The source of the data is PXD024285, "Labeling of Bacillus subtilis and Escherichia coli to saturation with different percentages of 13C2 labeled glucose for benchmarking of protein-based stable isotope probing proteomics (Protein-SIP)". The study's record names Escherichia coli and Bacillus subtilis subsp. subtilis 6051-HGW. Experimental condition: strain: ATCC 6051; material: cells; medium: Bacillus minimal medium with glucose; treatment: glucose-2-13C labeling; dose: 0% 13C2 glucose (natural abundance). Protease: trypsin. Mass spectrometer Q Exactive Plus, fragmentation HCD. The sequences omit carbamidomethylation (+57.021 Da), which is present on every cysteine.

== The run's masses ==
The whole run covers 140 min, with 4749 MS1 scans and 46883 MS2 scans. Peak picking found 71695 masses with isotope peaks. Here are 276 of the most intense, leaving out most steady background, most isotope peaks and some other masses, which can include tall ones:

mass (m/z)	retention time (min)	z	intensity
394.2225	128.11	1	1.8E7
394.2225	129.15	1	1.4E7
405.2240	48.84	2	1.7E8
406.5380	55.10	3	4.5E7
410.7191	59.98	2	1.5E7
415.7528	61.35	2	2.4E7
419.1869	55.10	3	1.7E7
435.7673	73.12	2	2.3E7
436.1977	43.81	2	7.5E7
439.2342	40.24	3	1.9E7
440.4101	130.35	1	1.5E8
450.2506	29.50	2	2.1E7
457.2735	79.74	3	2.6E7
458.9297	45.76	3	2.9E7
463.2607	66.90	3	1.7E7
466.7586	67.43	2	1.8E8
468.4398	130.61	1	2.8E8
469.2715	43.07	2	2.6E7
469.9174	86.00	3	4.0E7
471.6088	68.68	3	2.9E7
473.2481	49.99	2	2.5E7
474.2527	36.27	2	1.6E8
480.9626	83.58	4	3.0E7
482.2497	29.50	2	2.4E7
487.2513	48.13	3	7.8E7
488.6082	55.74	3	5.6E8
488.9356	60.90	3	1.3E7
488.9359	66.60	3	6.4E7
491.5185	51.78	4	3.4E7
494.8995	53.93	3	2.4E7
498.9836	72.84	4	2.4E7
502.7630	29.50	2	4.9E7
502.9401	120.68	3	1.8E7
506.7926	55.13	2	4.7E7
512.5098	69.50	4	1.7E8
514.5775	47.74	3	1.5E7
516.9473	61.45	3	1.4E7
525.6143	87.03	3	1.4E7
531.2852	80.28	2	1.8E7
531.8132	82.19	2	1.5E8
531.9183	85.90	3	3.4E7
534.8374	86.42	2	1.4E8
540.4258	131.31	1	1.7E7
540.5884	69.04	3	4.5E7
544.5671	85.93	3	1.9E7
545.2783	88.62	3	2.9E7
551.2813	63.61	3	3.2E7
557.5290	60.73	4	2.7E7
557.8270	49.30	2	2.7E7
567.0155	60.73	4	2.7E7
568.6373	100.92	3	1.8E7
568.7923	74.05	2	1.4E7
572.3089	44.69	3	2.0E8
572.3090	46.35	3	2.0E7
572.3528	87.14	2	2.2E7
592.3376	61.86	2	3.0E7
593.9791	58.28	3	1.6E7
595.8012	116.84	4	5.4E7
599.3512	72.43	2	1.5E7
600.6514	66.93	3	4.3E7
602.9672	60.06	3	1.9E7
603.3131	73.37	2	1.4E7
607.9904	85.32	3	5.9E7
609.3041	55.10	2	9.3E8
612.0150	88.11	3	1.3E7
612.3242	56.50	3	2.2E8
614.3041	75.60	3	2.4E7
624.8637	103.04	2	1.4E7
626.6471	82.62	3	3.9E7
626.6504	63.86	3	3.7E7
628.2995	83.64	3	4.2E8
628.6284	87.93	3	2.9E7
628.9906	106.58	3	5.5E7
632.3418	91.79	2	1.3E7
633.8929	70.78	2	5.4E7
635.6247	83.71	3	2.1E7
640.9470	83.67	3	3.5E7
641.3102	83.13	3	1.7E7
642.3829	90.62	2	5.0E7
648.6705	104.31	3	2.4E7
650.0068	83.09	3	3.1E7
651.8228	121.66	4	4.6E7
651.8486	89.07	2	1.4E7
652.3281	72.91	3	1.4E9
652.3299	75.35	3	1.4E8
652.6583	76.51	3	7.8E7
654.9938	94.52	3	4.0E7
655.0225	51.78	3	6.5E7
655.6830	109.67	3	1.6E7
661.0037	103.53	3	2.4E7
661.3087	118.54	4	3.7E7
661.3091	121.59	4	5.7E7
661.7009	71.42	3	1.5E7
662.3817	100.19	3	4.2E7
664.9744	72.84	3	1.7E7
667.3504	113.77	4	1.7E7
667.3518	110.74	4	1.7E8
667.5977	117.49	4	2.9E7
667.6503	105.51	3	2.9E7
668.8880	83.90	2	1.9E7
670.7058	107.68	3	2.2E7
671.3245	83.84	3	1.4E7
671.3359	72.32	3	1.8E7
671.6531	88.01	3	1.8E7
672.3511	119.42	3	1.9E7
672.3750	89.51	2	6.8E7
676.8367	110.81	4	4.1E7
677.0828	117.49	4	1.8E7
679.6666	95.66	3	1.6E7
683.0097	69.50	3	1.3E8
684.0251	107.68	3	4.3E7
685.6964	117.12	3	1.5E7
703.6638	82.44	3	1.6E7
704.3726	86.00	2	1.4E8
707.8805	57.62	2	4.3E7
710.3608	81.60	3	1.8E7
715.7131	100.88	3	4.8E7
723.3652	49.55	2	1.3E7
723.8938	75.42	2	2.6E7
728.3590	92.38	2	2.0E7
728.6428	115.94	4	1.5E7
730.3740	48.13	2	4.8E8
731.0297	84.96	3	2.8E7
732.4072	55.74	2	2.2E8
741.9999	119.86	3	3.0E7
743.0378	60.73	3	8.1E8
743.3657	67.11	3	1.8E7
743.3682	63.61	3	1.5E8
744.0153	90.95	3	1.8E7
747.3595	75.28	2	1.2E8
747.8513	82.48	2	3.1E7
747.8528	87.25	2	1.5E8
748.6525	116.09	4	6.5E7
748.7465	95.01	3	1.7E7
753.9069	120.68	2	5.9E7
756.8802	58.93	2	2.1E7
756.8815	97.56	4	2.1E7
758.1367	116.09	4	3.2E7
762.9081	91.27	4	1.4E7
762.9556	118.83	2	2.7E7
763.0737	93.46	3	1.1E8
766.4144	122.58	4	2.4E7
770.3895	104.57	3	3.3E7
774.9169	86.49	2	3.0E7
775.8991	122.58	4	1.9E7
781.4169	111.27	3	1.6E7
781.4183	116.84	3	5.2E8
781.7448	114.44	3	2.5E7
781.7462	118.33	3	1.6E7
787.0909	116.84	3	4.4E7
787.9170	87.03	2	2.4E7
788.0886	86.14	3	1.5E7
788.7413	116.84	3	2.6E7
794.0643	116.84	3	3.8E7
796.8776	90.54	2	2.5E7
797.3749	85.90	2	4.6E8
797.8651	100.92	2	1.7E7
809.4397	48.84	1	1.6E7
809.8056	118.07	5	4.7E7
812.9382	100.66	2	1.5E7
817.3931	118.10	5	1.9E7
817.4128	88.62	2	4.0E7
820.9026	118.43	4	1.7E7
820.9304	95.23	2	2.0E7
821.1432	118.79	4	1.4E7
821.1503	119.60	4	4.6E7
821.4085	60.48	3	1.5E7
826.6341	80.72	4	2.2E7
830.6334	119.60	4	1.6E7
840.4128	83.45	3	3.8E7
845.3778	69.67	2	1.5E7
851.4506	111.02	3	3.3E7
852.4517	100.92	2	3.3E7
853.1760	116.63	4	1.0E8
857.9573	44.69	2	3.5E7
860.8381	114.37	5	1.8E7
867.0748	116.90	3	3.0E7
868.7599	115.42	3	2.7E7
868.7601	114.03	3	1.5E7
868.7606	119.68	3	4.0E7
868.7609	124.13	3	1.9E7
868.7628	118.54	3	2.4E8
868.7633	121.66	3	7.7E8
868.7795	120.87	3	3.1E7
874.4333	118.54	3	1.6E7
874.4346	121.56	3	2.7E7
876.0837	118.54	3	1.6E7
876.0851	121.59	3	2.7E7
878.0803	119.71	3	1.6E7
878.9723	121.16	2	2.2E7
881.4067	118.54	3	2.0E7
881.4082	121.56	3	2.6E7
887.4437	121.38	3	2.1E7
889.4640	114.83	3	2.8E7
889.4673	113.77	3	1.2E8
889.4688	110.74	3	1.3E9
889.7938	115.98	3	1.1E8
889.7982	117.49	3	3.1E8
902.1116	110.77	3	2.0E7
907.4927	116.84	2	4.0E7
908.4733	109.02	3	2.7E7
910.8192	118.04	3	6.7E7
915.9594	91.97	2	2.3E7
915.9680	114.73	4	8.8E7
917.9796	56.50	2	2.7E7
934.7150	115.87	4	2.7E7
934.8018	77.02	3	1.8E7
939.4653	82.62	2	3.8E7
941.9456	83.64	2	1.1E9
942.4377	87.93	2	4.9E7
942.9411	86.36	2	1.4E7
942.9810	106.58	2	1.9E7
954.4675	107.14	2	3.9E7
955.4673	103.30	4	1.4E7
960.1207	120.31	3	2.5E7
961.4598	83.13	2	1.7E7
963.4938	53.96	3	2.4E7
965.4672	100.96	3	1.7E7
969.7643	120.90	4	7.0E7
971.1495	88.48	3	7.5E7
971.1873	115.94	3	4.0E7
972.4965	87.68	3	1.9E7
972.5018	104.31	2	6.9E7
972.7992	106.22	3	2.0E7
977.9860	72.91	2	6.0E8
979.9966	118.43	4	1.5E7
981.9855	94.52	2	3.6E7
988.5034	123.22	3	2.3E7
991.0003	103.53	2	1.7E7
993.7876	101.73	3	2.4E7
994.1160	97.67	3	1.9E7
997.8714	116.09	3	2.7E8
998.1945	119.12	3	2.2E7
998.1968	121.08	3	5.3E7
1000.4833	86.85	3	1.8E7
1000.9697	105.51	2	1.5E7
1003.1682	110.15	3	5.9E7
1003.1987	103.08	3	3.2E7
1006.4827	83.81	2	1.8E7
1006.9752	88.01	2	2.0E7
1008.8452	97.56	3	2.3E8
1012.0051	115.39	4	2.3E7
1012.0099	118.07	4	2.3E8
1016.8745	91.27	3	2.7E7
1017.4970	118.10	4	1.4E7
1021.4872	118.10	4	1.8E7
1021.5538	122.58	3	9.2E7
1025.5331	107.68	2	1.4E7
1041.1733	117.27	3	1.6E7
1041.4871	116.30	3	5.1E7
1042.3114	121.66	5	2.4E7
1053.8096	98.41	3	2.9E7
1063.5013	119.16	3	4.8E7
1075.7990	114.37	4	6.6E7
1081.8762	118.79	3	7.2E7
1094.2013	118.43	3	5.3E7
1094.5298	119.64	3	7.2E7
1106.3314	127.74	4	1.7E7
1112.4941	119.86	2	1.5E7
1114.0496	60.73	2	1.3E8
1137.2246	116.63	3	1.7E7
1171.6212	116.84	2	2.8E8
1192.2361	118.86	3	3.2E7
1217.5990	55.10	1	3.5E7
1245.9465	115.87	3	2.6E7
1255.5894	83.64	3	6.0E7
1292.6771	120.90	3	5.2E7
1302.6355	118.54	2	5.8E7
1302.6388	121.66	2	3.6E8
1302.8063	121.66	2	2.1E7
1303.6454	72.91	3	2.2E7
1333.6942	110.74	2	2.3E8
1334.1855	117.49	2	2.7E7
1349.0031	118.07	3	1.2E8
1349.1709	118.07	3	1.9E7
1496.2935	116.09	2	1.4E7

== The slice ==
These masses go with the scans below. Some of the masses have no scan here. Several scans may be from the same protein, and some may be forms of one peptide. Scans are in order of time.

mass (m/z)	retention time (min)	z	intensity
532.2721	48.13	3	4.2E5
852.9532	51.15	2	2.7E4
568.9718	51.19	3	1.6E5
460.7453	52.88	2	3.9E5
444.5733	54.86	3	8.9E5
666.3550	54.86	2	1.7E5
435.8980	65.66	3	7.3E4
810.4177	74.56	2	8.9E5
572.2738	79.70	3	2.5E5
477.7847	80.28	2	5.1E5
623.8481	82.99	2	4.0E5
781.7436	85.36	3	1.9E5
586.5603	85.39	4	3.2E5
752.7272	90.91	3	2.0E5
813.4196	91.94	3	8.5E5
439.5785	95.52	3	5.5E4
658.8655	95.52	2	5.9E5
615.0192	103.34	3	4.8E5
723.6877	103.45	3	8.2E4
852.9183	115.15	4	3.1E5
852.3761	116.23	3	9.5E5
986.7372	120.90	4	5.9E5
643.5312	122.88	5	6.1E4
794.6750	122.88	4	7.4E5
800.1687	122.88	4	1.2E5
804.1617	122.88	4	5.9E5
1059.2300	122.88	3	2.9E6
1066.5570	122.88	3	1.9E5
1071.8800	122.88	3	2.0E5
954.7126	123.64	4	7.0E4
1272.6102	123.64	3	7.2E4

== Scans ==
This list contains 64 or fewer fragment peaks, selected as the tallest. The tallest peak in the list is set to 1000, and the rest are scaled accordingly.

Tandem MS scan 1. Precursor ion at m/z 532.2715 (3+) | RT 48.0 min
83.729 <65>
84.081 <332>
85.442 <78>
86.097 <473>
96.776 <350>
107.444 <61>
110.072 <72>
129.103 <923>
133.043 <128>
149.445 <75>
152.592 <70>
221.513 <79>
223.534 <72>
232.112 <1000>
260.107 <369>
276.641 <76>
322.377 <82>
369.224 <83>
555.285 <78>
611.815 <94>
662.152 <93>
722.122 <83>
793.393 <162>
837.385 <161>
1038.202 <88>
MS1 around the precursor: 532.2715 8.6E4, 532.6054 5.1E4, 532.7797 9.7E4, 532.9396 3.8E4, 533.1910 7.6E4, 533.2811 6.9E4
Fragment matches: y_3 369.224 | y_5 555.285 | y_7 793.393 | y_12++ 611.815 | b_2 260.107 | a_1 133.043 | a_2 232.112 | immonium L/I 86.097 | immonium H 110.072
Shortlist:
  CVITGATVTHGEPPR (prob. 90%)
Protein: ATP-dependent Clp protease ATP-binding subunit ClpX (clpX, P50866)

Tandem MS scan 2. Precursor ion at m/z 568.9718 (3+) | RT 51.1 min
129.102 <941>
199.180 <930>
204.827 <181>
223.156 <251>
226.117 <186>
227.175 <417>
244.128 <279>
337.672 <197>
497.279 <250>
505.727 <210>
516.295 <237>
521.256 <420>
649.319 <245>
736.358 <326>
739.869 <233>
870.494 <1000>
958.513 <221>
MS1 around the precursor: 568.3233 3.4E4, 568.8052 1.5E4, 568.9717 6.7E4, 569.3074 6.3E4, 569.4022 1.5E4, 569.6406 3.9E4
Fragment matches: y_5 521.256 | y_6 649.319 | y_7 736.358 | y_14++ 739.869 | b_2 227.175 | b_8 870.494 | a_2 199.180 | int(KD) 244.128
Shortlist:
  LLLKDGTEVSQDKTSA (prob. 90%)
Protein: ATP-dependent Clp protease ATP-binding subunit ClpX (clpX, P50866)

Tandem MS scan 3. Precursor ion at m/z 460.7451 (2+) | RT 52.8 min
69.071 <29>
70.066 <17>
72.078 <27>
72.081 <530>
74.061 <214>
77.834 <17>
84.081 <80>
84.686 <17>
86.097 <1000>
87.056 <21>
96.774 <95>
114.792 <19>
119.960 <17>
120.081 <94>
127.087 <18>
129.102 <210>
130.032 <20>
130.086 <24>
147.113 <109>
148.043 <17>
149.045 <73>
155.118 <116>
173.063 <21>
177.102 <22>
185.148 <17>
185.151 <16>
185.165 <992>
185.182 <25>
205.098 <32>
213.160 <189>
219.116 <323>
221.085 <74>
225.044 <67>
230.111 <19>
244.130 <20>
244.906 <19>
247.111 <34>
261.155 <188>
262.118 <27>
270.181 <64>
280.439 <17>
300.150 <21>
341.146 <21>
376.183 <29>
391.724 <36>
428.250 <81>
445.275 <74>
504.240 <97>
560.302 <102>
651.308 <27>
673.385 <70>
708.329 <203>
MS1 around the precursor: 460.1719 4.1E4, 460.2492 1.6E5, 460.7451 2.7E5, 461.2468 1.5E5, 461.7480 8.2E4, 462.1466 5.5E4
Fragment matches: y_1 147.113 | y_2 261.155 | y_3 376.183 | y_5 504.240 | y_6 651.308 | y_7 708.329 | b_2 213.160 | b_3 270.181 | y_1-H2O 129.102 | y_1-NH3 130.086 | y_2-NH3 244.130 | a_2 185.165 | int(GF-CO) 177.102 | int(GF) 205.098 | int(GFG) 262.118 | immonium V 72.081 | immonium K-NH3 84.081 | immonium L/I 86.097 | immonium N 87.056 | immonium F 120.081
Shortlist:
  VIGFGADNK (prob. 99%)
Protein: ATP-dependent Clp protease ATP-binding subunit ClpX (clpX, P50866)

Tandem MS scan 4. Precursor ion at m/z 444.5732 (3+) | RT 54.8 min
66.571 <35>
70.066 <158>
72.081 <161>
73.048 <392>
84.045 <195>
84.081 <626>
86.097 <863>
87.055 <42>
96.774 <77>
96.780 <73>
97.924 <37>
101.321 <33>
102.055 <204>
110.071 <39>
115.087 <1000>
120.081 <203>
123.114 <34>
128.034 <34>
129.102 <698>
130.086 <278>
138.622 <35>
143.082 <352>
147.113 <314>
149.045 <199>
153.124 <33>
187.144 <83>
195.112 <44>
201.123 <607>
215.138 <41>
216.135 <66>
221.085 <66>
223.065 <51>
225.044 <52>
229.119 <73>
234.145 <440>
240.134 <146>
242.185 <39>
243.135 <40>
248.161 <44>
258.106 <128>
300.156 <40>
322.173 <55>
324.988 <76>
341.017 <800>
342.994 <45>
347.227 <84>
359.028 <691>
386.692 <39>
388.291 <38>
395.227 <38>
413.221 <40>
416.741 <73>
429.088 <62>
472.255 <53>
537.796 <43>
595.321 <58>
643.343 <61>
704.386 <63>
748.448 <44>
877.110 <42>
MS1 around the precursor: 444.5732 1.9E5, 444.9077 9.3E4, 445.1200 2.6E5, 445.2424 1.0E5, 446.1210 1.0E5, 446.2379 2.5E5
Fragment matches: y_1 147.113 | y_2 234.145 | y_3 347.227 | y_6 704.386 | y_7++ 416.741 | y_9++ 537.796 | y_10++ 595.321 | b_2 143.082 | b_3 258.106 | y_1-H2O 129.102 | y_1-NH3 130.086 | y_2-H2O 216.135 | y_8-H2O++ 472.255 | a_2 115.087 | int(ADL) 300.156 | immonium E-H2O 84.045 | immonium K-NH3 84.081 | immonium L/I 86.097 | immonium E 102.055
Shortlist:
  AADLEKEDLLSK (prob. 99%)
Protein: ATP-dependent Clp protease ATP-binding subunit ClpX (clpX, P50866)

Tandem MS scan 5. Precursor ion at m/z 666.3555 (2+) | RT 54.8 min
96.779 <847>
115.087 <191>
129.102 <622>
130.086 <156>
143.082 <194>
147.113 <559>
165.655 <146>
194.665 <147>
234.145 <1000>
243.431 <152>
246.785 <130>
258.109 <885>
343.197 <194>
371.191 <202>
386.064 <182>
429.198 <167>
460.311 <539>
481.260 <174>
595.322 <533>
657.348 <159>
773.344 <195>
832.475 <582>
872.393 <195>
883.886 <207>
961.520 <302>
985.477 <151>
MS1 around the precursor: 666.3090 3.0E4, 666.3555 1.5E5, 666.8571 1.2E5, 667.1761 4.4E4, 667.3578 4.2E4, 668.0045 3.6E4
Same neutral mass as scan 4, at another charge and at about the same time. Shared peaks include that scan's b_2, b_3, y_1, y_2 and y_10++.
Fragment matches: y_1 147.113 | y_2 234.145 | y_4 460.311 | y_7 832.475 | y_8 961.520 | y_8++ 481.260 | y_10++ 595.322 | b_2 143.082 | b_3 258.109 | b_4 371.191 | b_8 872.393 | b_9 985.477 | y_1-H2O 129.102 | y_1-NH3 130.086 | a_2 115.087 | a_4 343.197 | precursor-H2O++ 657.348 | int(ADLE) 429.198
Shortlist:
  AADLEKEDLLSK (prob. 99%)
Protein: ATP-dependent Clp protease ATP-binding subunit ClpX (clpX, P50866)

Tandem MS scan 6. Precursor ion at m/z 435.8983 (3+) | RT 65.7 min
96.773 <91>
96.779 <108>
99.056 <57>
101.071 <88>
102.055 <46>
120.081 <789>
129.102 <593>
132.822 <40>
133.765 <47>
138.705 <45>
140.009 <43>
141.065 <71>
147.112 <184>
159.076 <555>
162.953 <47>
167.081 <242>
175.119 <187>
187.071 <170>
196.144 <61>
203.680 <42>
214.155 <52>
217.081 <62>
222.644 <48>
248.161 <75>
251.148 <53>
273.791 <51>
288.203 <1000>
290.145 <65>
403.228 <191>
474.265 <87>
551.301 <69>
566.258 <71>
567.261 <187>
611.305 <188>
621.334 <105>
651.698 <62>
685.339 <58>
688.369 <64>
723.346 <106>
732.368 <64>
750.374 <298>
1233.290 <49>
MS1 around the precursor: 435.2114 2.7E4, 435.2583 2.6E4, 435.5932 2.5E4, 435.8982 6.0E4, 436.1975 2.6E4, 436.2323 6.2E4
Fragment matches: y_1 175.119 | y_2 288.203 | y_3 403.228 | y_4 474.265 | y_5 621.334 | y_6 750.374 | b_2 187.071 | y_6-H2O 732.368 | y_9-H2O++ 551.301 | a_2 159.076 | immonium Q 101.071 | immonium E 102.055 | immonium F 120.081
Shortlist:
  DAQIKEFADLR (prob. 99%)
Protein: Proline--tRNA ligase (proS, O31755)

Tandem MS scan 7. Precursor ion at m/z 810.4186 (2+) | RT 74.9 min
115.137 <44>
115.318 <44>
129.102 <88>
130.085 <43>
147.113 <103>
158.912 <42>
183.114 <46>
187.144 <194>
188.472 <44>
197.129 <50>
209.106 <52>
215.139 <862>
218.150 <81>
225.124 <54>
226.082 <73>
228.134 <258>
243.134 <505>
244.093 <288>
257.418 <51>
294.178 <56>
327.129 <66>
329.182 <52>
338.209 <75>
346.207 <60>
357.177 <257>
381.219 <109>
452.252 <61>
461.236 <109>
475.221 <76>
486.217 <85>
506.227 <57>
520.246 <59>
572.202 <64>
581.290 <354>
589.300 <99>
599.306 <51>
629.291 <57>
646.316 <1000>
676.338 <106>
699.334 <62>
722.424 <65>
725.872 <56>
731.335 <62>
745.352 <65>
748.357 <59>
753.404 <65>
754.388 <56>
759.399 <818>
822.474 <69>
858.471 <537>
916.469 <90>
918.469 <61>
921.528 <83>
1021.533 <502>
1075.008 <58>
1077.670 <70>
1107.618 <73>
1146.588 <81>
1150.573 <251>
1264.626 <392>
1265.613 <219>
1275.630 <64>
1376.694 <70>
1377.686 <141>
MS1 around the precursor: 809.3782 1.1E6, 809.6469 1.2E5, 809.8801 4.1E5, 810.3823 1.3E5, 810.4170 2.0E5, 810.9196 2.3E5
Fragment matches: y_1 147.113 | y_2 218.150 | y_3 346.207 | y_4 461.236 | y_5 589.300 | y_6 646.316 | y_7 759.399 | y_8 858.471 | y_9 1021.533 | y_10 1150.573 | y_11 1264.626 | y_12 1377.686 | b_2 243.134 | b_5 599.306 | y_1-H2O 129.102 | y_1-NH3 130.085 | y_3-NH3 329.182 | y_6-NH3 629.291 | b_2-H2O 225.124 | b_3-H2O 338.209 | b_4-H2O 452.252 | b_5-H2O 581.290 | a_2 215.139 | int(NE-H2O) 226.082 | int(LN) 228.134 | int(NE) 244.093 | int(LNE) 357.177 | int(NEYV) 506.227
Shortlist:
  EILNEYVIGQDQAK (prob. 99%)
Protein: ATP-dependent Clp protease ATP-binding subunit ClpX (clpX, P50866)

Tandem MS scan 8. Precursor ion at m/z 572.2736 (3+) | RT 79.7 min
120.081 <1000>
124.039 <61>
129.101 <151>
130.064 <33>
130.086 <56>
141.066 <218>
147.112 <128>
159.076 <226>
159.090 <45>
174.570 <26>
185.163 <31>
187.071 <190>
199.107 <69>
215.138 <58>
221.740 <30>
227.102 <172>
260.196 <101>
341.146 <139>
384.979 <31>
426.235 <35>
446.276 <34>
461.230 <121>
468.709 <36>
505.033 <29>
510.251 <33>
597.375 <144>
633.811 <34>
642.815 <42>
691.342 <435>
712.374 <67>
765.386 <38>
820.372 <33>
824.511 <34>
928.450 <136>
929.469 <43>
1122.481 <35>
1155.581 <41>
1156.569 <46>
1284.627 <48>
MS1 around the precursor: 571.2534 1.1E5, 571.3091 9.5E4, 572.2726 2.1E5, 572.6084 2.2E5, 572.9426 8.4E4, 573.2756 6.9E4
Fragment matches: y_1 147.112 | y_2 260.196 | y_3 446.276 | y_5 712.374 | y_7 928.450 | y_9 1155.581 | y_10 1284.627 | y_10++ 642.815 | y_11++ 691.342 | y_11+++ 461.230 | y_12+++ 510.251 | b_2 187.071 | y_1-H2O 129.101 | y_1-NH3 130.086 | y_10-H2O++ 633.811 | b_10-H2O 1122.481 | a_2 159.076 | int(PE-CO) 199.107 | int(IT) 215.138 | int(PE) 227.102 | int(PEN) 341.146 | immonium F 120.081 | immonium W 159.090
Shortlist:
  GEFPENITDHEWLK (prob. 99%)
Protein: 5-amino-6-(5-phospho-D-ribitylamino)uracil phosphatase YcsE (ycsE, P42962)

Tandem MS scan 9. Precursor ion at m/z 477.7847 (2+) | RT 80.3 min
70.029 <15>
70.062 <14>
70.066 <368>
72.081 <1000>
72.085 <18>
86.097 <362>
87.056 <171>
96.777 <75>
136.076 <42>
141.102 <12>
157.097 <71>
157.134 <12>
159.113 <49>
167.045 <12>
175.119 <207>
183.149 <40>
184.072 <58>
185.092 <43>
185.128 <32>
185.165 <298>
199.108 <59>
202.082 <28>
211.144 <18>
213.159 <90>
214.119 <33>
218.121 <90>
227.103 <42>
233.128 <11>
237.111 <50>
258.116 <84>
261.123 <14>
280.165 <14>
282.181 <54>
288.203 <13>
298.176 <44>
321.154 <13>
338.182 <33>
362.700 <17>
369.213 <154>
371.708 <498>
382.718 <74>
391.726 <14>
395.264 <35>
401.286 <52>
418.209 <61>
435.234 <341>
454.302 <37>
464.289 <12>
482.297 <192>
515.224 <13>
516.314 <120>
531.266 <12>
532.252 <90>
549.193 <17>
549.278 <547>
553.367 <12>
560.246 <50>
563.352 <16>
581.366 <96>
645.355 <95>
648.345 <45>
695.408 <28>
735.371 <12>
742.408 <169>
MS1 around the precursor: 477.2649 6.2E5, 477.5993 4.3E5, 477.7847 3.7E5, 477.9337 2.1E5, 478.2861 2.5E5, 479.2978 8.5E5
Fragment matches: y_1 175.119 | y_2 288.203 | y_3 401.286 | y_4 516.314 | y_5 645.355 | y_6 742.408 | y_6++ 371.708 | b_2 213.159 | y_6-H2O++ 362.700 | a_2 185.165 | int(LP-CO) 183.149 | int(PE-CO) 199.108 | int(LP) 211.144 | int(PE) 227.103 | immonium P 70.066 | immonium V 72.081 | immonium L/I 86.097
Shortlist:
  VLPEDLLR (prob. 99%)
Protein: ATP-dependent Clp protease ATP-binding subunit ClpX (clpX, P50866)
Likely also present: SPIALVNSVNPYR (3+, m/z 477.26): b_2 185.092 | b_3 298.176 | y_2 338.182 | b_4 369.213 | y_3 435.234 | b_5 482.297 | y_4 549.278 | b_6 581.366 | y_5 648.345 | b_7 695.408

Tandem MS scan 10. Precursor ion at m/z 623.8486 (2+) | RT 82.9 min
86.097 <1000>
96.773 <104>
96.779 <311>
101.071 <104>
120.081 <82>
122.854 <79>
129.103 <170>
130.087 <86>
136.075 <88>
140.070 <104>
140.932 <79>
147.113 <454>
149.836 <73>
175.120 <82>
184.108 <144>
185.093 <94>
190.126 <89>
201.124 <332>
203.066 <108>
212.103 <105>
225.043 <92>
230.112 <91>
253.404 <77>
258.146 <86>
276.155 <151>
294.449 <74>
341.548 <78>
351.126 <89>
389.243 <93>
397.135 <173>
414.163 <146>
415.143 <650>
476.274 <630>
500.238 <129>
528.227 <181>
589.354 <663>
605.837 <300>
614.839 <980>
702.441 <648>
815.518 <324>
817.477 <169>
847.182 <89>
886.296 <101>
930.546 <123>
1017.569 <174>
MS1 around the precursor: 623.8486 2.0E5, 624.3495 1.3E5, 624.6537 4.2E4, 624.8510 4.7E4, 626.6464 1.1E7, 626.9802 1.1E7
Fragment matches: y_1 147.113 | y_2 276.155 | y_3 389.243 | y_4 476.274 | y_5 589.354 | y_6 702.441 | y_7 815.518 | y_8 930.546 | y_9 1017.569 | b_2 230.112 | y_1-H2O 129.103 | y_1-NH3 130.087 | y_2-H2O 258.146 | b_2-H2O 212.103 | b_4-H2O 414.163 | b_4-NH3 415.143 | b_5-NH3 528.227 | a_1 101.071 | precursor-H2O++ 614.839 | int(LS) 201.124 | int(SD) 203.066 | immonium L/I 86.097
Shortlist:
  QTSDLLLSLEK (prob. 99%)
Protein: Type II restriction enzyme BsuMI component YdiS (ydiS, O34885)

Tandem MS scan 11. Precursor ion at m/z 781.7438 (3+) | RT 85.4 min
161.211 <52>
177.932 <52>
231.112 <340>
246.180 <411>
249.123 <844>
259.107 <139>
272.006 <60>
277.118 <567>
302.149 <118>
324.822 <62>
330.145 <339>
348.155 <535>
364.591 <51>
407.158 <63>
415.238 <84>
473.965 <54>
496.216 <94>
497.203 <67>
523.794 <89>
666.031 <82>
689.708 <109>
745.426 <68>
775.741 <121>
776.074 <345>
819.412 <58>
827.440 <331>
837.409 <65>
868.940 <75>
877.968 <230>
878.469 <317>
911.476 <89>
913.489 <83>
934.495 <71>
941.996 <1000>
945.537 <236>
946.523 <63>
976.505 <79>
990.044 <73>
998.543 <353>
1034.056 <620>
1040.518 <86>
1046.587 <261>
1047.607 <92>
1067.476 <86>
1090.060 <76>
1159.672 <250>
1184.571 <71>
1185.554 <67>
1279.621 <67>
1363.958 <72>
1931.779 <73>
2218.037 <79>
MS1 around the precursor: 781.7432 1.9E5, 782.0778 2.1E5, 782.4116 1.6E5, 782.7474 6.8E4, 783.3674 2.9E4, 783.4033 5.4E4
Fragment matches: y_2 246.180 | y_6 745.426 | y_8 945.537 | y_9 1046.587 | y_9++ 523.794 | y_10 1159.672 | y_14++ 827.440 | y_15++ 877.968 | y_16++ 913.489 | y_17++ 941.996 | y_18++ 998.543 | y_18+++ 666.031 | y_19++ 1034.056 | y_19+++ 689.708 | b_2 277.118 | b_3 348.155 | b_11 1184.571 | y_18-NH3++ 990.044 | b_2-H2O 259.107 | b_3-H2O 330.145 | b_10-H2O 1067.476 | b_12-H2O 1279.621 | b_18-NH3++ 976.505 | b_19-H2O++ 1040.518 | b_20-H2O++ 1090.060 | a_2 249.123 | precursor-H2O+++ 775.741 | precursor-NH3+++ 776.074 | y_15++ isotope 878.469
Shortlist:
  EFALGATHEEVITSLVRDEVK (prob. 99%)
Protein: Proline--tRNA ligase (proS, O31755)

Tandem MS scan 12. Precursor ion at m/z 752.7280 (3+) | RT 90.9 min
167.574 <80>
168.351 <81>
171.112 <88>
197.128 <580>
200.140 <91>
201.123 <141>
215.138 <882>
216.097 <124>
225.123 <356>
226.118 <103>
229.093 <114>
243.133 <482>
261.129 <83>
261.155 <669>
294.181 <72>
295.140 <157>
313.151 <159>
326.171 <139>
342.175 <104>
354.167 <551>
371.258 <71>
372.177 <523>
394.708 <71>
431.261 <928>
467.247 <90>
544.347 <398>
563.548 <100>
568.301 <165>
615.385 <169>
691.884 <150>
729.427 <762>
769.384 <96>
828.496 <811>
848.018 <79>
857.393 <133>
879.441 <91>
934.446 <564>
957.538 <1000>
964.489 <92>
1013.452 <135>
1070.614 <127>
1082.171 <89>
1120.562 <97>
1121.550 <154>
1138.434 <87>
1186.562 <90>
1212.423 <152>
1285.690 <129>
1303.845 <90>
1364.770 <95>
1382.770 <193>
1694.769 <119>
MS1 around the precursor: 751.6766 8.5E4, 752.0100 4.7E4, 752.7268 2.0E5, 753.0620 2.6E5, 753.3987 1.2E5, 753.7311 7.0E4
Fragment matches: y_2 261.155 | y_4 431.261 | y_5 544.347 | y_6 615.385 | y_7 729.427 | y_8 828.496 | y_9 957.538 | y_10 1070.614 | y_13 1382.770 | y_13++ 691.884 | b_2 243.133 | b_3 372.177 | b_11 1186.562 | y_13-H2O 1364.770 | b_2-H2O 225.123 | b_3-H2O 354.167 | b_4-H2O 467.247 | b_5-H2O 568.301 | b_7-H2O 769.384 | b_8-NH3 857.393 | a_2 215.138 | int(LG) 171.112 | int(TN) 216.097 | int(PTN-H2O) 295.140 | int(PTN) 313.151
Shortlist:
  ELEITNSSPTNIEVNALGINK (prob. 99%)
Protein: 5-amino-6-(5-phospho-D-ribitylamino)uracil phosphatase YcsE (ycsE, P42962)

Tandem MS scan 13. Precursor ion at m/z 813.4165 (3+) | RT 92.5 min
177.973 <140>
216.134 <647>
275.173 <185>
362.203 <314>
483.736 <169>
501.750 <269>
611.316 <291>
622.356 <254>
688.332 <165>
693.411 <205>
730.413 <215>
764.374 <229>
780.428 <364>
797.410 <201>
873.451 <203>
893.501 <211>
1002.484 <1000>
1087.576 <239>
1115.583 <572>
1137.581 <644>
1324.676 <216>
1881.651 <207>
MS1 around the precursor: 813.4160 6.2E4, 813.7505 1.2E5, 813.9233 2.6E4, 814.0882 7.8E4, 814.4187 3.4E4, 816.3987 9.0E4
Fragment matches: y_2 275.173 | y_3 362.203 | y_5 622.356 | y_7 780.428 | y_8 893.501 | y_10 1137.581 | b_8 873.451 | b_9 1002.484 | b_9++ 501.750 | b_10 1115.583 | b_14-H2O++ 764.374 | a_10 1087.576 | int(SK) 216.134
Shortlist:
  IRQTGESTEISVDELSAFISKQ (prob. 90%)
Protein: Proline--tRNA ligase (proS, O31755)

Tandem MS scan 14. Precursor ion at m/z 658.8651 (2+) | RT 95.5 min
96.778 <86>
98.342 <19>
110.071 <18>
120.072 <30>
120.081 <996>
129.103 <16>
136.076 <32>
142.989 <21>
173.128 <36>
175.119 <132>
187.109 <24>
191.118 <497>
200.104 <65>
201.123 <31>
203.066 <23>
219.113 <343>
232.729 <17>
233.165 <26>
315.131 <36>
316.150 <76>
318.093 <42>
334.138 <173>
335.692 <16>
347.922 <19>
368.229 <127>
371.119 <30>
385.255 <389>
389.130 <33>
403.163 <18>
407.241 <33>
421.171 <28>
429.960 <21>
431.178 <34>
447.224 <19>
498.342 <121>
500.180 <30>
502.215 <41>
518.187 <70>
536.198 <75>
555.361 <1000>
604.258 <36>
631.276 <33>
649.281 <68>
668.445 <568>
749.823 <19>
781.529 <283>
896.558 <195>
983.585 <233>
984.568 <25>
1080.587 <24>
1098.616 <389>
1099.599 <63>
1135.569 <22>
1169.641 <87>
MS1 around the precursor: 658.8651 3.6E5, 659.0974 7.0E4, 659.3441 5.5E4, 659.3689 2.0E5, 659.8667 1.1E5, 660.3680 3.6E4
Fragment matches: y_1 175.119 | y_3 385.255 | y_4 498.342 | y_5 555.361 | y_6 668.445 | y_7 781.529 | y_8 896.558 | y_9 983.585 | y_10 1098.616 | y_11 1169.641 | b_2 219.113 | b_3 334.138 | b_4 421.171 | b_5 536.198 | b_6 649.281 | y_3-NH3 368.229 | b_4-H2O 403.163 | b_5-H2O 518.187 | b_6-H2O 631.276 | a_2 191.118 | int(DS) 203.066 | int(SDL) 316.150 | int(DSD) 318.093 | int(ADSD) 389.130 | int(DSDL) 431.178 | immonium F 120.081
Shortlist:
  FADSDLIGLPIR (prob. 99%)
Protein: Proline--tRNA ligase (proS, O31755)

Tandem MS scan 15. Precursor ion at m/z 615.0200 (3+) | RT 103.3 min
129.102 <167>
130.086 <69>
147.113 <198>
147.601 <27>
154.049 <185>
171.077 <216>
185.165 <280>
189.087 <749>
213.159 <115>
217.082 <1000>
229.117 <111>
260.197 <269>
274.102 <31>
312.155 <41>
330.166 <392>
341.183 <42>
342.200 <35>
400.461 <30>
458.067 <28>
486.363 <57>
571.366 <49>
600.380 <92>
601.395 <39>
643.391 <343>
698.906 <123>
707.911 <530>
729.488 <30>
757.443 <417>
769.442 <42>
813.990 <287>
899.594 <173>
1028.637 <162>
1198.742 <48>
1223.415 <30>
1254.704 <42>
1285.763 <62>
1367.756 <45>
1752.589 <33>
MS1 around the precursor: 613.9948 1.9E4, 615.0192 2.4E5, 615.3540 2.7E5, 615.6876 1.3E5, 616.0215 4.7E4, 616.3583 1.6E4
Fragment matches: y_1 147.113 | y_2 260.197 | y_4 486.363 | y_5 601.395 | y_6 729.488 | y_8 899.594 | y_9 1028.637 | y_10++ 571.366 | y_11 1198.742 | y_12 1285.763 | y_12++ 643.391 | y_13++ 707.911 | y_14++ 757.443 | y_15++ 813.990 | b_2 217.082 | b_3 330.166 | y_1-H2O 129.102 | y_1-NH3 130.086 | y_13-H2O++ 698.906 | b_3-H2O 312.155 | a_2 189.087 | int(LV-CO) 185.165 | int(LV) 213.159 | int(VE) 229.117 | int(ESG) 274.102 | int(ELV) 342.200
Shortlist:
  SELVESGIEGLKDIILK (prob. 99%)
Protein: Uncharacterized protein YbcI (ybcI, O34380)

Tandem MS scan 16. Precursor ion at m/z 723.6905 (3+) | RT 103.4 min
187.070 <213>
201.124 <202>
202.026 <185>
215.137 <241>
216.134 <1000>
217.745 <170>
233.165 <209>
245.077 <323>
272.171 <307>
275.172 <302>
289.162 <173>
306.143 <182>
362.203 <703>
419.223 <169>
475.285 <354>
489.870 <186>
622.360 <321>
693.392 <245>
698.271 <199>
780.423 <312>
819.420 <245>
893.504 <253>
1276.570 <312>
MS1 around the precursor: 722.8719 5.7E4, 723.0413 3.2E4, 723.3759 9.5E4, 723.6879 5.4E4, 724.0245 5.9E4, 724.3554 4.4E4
Compared with scan 13, the neutral mass is about 269.18 Da lighter. Shared peaks include scan 13's y_2, y_3, y_5, y_7 and y_8.
Fragment matches: y_2 275.172 | y_3 362.203 | y_4 475.285 | y_5 622.360 | y_6 693.392 | y_7 780.423 | y_8 893.504 | b_12 1276.570 | int(GE) 187.070 | int(IS) 201.124 | int(SK) 216.134 | int(DE) 245.077 | int(SAF) 306.143
Shortlist:
  QTGESTEISVDELSAFISKQ (prob. 90%)
Protein: Proline--tRNA ligase (proS, O31755)

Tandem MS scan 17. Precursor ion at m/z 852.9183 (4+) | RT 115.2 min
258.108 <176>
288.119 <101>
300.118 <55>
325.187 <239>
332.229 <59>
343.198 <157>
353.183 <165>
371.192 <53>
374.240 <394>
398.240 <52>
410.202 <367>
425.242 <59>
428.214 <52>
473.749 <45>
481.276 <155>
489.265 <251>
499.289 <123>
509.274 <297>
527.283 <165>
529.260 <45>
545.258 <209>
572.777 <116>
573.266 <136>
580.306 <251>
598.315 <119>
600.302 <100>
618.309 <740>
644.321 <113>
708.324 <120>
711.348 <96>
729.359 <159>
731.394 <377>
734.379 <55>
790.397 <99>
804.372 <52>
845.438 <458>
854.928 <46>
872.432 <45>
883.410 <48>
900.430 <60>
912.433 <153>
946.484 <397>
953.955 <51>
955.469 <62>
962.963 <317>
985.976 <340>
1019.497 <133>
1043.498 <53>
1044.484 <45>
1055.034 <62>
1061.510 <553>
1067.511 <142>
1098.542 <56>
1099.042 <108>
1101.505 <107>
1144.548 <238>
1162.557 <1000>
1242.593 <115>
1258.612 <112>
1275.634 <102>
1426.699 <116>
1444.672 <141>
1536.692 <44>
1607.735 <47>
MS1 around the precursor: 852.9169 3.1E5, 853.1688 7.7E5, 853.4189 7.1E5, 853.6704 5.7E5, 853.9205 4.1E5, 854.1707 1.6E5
Fragment matches: y_4 374.240 | y_5 489.265 | y_6 618.309 | y_7 731.394 | y_8 845.438 | y_9 946.484 | y_9++ 473.749 | y_10 1061.510 | y_11 1162.557 | y_12 1275.634 | b_3 258.108 | b_4 371.192 | b_5 428.214 | b_6 527.283 | b_7 598.315 | b_8 729.359 | b_10 900.430 | b_15 1426.699 | b_20++ 985.976 | b_21++ 1067.511 | y_6-H2O 600.302 | y_10-H2O 1043.498 | y_10-NH3 1044.484 | y_11-H2O 1144.548 | y_11-H2O++ 572.777 | y_11-NH3++ 573.266 | y_12-NH3 1258.612 | y_14-NH3 1536.692 | y_15-NH3 1607.735 | y_15-NH3++ 804.372 | b_4-H2O 353.183 | b_5-H2O 410.202 | b_6-H2O 509.274 | b_7-H2O 580.306 | b_8-H2O 711.348 | a_4 343.198 | a_6 499.289 | a_10 872.432 | int(TAD) 288.119
Shortlist:
  EAGLGVAMGNAQDIVKETADYITDTNIEDGVAK (prob. 99%)
Protein: 5-amino-6-(5-phospho-D-ribitylamino)uracil phosphatase YcsE (ycsE, P42962)

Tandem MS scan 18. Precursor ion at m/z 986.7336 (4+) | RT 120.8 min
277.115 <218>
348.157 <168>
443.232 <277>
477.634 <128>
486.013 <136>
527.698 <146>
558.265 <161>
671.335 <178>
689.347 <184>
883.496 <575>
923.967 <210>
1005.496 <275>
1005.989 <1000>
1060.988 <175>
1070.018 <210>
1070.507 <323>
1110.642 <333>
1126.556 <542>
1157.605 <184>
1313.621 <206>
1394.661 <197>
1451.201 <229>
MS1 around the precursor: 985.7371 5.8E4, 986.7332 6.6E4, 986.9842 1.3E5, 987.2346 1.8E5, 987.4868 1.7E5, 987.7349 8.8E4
Fragment matches: y_8 883.496 | y_10 1110.642 | y_16++ 923.967 | y_17++ 1005.496 | y_18++ 1070.018 | y_19++ 1126.556 | b_2 277.115 | b_3 348.157 | b_6 689.347 | b_10 1157.605 | b_4-H2O 443.232 | b_5-H2O 558.265 | b_6-H2O 671.335
Shortlist:
  EFAIDLLNQLYENELEYTEDLYDQVGLSHDVKK (prob. 90%)
Protein: Ribonucleoside-diphosphate reductase subunit beta (nrdF, P50621)

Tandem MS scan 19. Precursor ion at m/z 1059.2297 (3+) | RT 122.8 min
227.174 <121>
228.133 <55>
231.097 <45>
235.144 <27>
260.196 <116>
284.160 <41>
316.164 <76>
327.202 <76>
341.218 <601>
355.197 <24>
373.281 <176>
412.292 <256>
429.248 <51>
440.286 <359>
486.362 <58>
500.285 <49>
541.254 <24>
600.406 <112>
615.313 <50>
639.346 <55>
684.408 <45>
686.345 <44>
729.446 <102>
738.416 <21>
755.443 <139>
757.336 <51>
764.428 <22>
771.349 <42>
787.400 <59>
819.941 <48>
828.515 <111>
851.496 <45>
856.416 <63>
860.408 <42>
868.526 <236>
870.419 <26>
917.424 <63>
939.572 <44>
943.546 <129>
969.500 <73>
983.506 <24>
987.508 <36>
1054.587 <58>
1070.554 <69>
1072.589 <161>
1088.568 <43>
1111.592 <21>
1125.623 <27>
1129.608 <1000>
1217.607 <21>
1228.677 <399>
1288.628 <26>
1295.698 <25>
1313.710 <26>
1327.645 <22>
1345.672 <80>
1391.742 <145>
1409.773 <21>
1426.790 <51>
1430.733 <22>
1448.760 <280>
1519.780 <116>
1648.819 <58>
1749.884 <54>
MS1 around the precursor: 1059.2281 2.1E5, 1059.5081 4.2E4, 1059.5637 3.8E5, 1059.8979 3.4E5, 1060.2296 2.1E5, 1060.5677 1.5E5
Fragment matches: y_2 260.196 | y_3 373.281 | y_4 486.362 | y_5 600.406 | y_6 729.446 | y_7 828.515 | y_8 943.546 | y_9 1072.589 | y_10 1129.608 | y_11 1228.677 | y_12 1391.742 | y_13 1448.760 | y_14 1519.780 | y_15 1648.819 | y_16 1749.884 | b_2 227.174 | b_3 341.218 | b_4 440.286 | b_6 684.408 | b_7 755.443 | b_8 868.526 | b_9 939.572 | b_10 1054.587 | b_11 1125.623 | b_13 1313.710 | b_14 1426.790 | y_10-H2O 1111.592 | y_13-H2O 1430.733 | b_7-NH3 738.416 | b_8-NH3 851.496 | b_13-H2O 1295.698 | b_14-NH3 1409.773 | a_4 412.292 | int(LN) 228.133 | int(TE) 231.097 | int(PFA) 316.164 | int(LNV) 327.202 | int(PFAI) 429.248 | int(PFAIA) 500.285 | int(PFAIAD) 615.313
Shortlist:
  ILNVPFAIADATSLTEAGYVGEDVENILLK (prob. 99%)
Protein: ATP-dependent Clp protease ATP-binding subunit ClpX (clpX, P50866)

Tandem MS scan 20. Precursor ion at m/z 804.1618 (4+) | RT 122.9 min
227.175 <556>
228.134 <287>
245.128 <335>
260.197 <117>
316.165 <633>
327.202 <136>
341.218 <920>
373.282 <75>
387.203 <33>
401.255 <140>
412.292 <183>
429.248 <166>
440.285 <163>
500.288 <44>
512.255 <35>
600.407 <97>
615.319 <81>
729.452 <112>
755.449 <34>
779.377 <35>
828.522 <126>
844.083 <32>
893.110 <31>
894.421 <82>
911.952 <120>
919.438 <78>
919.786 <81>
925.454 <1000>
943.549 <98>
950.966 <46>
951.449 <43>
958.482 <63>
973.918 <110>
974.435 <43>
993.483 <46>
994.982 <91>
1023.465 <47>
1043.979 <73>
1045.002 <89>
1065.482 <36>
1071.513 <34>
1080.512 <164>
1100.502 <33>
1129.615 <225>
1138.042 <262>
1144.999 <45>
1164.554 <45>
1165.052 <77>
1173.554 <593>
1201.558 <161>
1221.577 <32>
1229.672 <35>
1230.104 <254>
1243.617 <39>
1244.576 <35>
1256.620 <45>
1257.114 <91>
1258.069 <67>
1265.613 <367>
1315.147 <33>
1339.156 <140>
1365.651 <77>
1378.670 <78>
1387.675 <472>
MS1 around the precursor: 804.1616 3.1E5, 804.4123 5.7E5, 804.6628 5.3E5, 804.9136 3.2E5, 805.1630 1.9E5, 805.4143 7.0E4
Against scan 19, this peptide measures about 37.95 Da heavier. Recurring here: that scan's b_7, y_2, y_3, y_5, y_6, y_7, y_8 and y_10.
Fragment matches: y_2 260.197 | y_3 373.282 | y_5 600.407 | y_6 729.452 | y_7 828.522 | y_8 943.549 | y_10 1129.615 | y_16++ 894.421 | y_17++ 950.966 | y_19++ 1045.002 | y_20++ 1080.512 | y_21++ 1138.042 | y_22++ 1173.554 | y_23++ 1230.104 | y_24++ 1265.613 | y_25++ 1339.156 | y_26++ 1387.675 | b_2 227.175 | b_3 341.218 | b_4 440.285 | b_7 755.449 | y_20-H2O++ 1071.513 | y_22-H2O++ 1164.554 | y_22-NH3++ 1165.052 | y_23-NH3++ 1221.577 | y_24-H2O++ 1256.620 | y_24-NH3++ 1257.114 | y_26-H2O++ 1378.670 | a_4 412.292 | int(LN) 228.134 | int(PF) 245.128 | int(PFA) 316.165 | int(LNV) 327.202 | int(PFAI) 429.248 | int(PFAIA) 500.288
Shortlist:
  ILNVPFAIADATSLTEAGYVGEDVENILLK and a calcium ion in place of two protons (+37.947 Da), position not fixed by the fragments (prob. 90%)
Protein: ATP-dependent Clp protease ATP-binding subunit ClpX (clpX, P50866)

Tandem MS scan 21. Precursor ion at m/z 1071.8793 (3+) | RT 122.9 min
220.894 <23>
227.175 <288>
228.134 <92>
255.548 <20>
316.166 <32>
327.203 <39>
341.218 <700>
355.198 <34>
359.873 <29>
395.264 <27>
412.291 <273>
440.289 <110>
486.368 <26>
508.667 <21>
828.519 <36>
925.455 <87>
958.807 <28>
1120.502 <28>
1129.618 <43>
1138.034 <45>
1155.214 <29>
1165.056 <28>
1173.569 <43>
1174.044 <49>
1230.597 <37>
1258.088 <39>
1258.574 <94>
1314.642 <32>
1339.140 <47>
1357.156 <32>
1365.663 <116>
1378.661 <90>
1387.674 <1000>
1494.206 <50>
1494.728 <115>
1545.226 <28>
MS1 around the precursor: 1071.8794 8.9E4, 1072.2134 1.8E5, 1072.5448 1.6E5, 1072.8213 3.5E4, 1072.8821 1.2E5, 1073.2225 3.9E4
Fragment matches: y_4 486.368 | y_7 828.519 | y_10 1129.618 | y_21++ 1138.034 | y_22++ 1173.569 | y_25++ 1339.140 | y_26++ 1387.674 | y_28++ 1494.206 | b_2 227.175 | b_3 341.218 | b_4 440.289 | y_22-NH3++ 1165.056 | y_26-H2O++ 1378.661 | a_4 412.291 | int(LN) 228.134 | int(PFA) 316.166 | int(LNV) 327.203
Shortlist:
  ILNVPFAIADATSLTEAGYVGEDVENILLK, carrying a calcium ion in place of two protons (+37.947 Da) at an undetermined site (prob. 40%)
Protein: ATP-dependent Clp protease ATP-binding subunit ClpX (clpX, P50866), if the peptide is right

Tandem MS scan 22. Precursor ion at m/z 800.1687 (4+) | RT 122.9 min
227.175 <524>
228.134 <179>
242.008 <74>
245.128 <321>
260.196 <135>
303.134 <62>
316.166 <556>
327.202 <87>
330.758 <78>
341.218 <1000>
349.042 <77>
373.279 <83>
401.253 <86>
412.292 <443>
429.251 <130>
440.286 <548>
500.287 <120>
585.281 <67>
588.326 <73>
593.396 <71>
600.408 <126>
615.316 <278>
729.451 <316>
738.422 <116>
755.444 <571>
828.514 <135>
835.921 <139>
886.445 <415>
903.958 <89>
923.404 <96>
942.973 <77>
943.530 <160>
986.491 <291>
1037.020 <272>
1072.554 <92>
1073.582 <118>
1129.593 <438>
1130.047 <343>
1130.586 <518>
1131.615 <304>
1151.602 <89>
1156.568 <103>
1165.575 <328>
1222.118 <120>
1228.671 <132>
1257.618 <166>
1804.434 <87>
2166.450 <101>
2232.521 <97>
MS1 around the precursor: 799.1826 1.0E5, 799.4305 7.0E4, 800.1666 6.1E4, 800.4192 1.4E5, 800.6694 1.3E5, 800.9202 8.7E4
Relative to scan 19, the neutral mass is about 21.98 Da heavier. The peaks in common include that scan's y_2, y_3, y_5, y_6, y_7, y_8, y_10 and y_11.
Fragment matches: y_2 260.196 | y_3 373.279 | y_5 600.408 | y_6 729.451 | y_7 828.514 | y_8 943.530 | y_10 1129.593 | y_11 1228.671 | y_15++ 835.921 | y_16++ 886.445 | y_17++ 942.973 | y_18++ 986.491 | y_19++ 1037.020 | y_20++ 1072.554 | y_21++ 1130.047 | y_22++ 1165.575 | y_23++ 1222.118 | y_24++ 1257.618 | b_2 227.175 | b_3 341.218 | b_4 440.286 | b_7 755.444 | y_22-H2O++ 1156.568 | b_7-NH3 738.422 | a_4 412.292 | int(LN) 228.134 | int(PF) 245.128 | int(PFA) 316.166 | int(LNV) 327.202 | int(PFAI) 429.251 | int(PFAIA) 500.287 | int(PFAIAD) 615.316 | y_10 isotope 1130.586
Shortlist:
  ILNVPFAIADATSLTEAGYVGEDVENILLK + a sodium ion in place of a proton (+21.982 Da) (site open) (prob. 90%)
Protein: ATP-dependent Clp protease ATP-binding subunit ClpX (clpX, P50866)

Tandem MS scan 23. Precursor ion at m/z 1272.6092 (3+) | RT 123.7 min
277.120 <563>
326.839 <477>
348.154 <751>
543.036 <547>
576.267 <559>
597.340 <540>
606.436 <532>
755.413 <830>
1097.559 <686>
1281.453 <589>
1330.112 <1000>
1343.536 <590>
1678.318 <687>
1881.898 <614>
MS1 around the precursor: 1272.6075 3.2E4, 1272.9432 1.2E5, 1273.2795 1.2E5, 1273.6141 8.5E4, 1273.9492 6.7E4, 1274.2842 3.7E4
Against scan 18, this peptide measures about 128.10 Da lighter. The peaks in common include that scan's b_2 and b_3. Moved by the same mass: that scan's y_8 to 755.413 (y_7 here).
Fragment matches: y_7 755.413 | y_10 1097.559 | y_16 1881.898 | y_22++ 1330.112 | y_28++ 1678.318 | b_2 277.120 | b_3 348.154 | b_5 576.267
Shortlist:
  EFAIDLLNQLYENELEYTEDLYDQVGLSHDVK (prob. 90%)
Protein: Ribonucleoside-diphosphate reductase subunit beta (nrdF, P50621)

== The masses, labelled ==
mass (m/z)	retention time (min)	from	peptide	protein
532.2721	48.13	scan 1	CVITGATVTHGEPPR	clpX
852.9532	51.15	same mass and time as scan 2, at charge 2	LLLKDGTEVSQDKTSA	clpX
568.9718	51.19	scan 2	LLLKDGTEVSQDKTSA	clpX
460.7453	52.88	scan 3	VIGFGADNK	clpX
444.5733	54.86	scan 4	AADLEKEDLLSK	clpX
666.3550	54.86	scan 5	AADLEKEDLLSK	clpX
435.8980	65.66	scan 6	DAQIKEFADLR	proS
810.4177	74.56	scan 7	EILNEYVIGQDQAK	clpX
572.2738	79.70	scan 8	GEFPENITDHEWLK	ycsE
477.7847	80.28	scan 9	VLPEDLLR	clpX
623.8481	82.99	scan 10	QTSDLLLSLEK	ydiS
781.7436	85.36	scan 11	EFALGATHEEVITSLVRDEVK	proS
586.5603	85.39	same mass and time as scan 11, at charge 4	EFALGATHEEVITSLVRDEVK	proS
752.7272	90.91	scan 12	ELEITNSSPTNIEVNALGINK	ycsE
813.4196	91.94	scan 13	IRQTGESTEISVDELSAFISKQ	proS
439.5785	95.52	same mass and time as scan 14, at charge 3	FADSDLIGLPIR	proS
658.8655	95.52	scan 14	FADSDLIGLPIR	proS
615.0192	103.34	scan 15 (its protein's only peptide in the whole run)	SELVESGIEGLKDIILK	ybcI (rests on one peptide)
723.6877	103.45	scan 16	QTGESTEISVDELSAFISKQ	proS
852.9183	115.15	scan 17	EAGLGVAMGNAQDIVKETADYITDTNIEDGVAK	ycsE
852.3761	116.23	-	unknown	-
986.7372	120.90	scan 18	EFAIDLLNQLYENELEYTEDLYDQVGLSHDVKK	nrdF
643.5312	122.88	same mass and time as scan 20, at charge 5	ILNVPFAIADATSLTEAGYVGEDVENILLK, carrying a calcium ion in place of two protons (+37.947 Da) at an undetermined site	clpX
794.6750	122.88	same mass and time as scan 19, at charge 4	ILNVPFAIADATSLTEAGYVGEDVENILLK	clpX
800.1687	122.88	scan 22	ILNVPFAIADATSLTEAGYVGEDVENILLK with a sodium ion in place of a proton (+21.982 Da); the site is not settled	clpX
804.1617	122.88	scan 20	ILNVPFAIADATSLTEAGYVGEDVENILLK plus a calcium ion in place of two protons (+37.947 Da), site not determined	clpX
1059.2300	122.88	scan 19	ILNVPFAIADATSLTEAGYVGEDVENILLK	clpX
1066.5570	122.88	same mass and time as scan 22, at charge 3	ILNVPFAIADATSLTEAGYVGEDVENILLK with a sodium ion in place of a proton (+21.982 Da) (unlocalised)	clpX
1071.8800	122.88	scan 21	ILNVPFAIADATSLTEAGYVGEDVENILLK with a calcium ion in place of two protons (+37.947 Da) (unlocalised) (only a guess)	clpX, if the peptide is right
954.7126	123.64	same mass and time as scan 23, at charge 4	EFAIDLLNQLYENELEYTEDLYDQVGLSHDVK	nrdF
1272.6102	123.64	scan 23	EFAIDLLNQLYENELEYTEDLYDQVGLSHDVK	nrdF

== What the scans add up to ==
- Scans 1, 2, 3, 4, 5, 7, 9, 19, 20 and 22: 7 peptides of ATP-dependent Clp protease ATP-binding subunit ClpX (clpX, P50866). These scans cover residues 69-82, 132-161, 263-291 and 390-420 of its 420 residues. Scan 21 may belong here too.
- Scans 6, 11, 13, 14 and 16: 5 peptides of Proline--tRNA ligase (proS, O31755). These scans cover residues 103-123, 375-385, 516-527 and 543-564 of its 564 residues.
- Scans 8, 12 and 17: 3 peptides of 5-amino-6-(5-phospho-D-ribitylamino)uracil phosphatase YcsE (ycsE, P42962). These scans cover residues 121-134, 157-177 and 210-242 of its 249 residues.
- Scans 18 and 23: 2 peptides of Ribonucleoside-diphosphate reductase subunit beta (nrdF, P50621). These scans cover residues 226-258 of its 329 residues.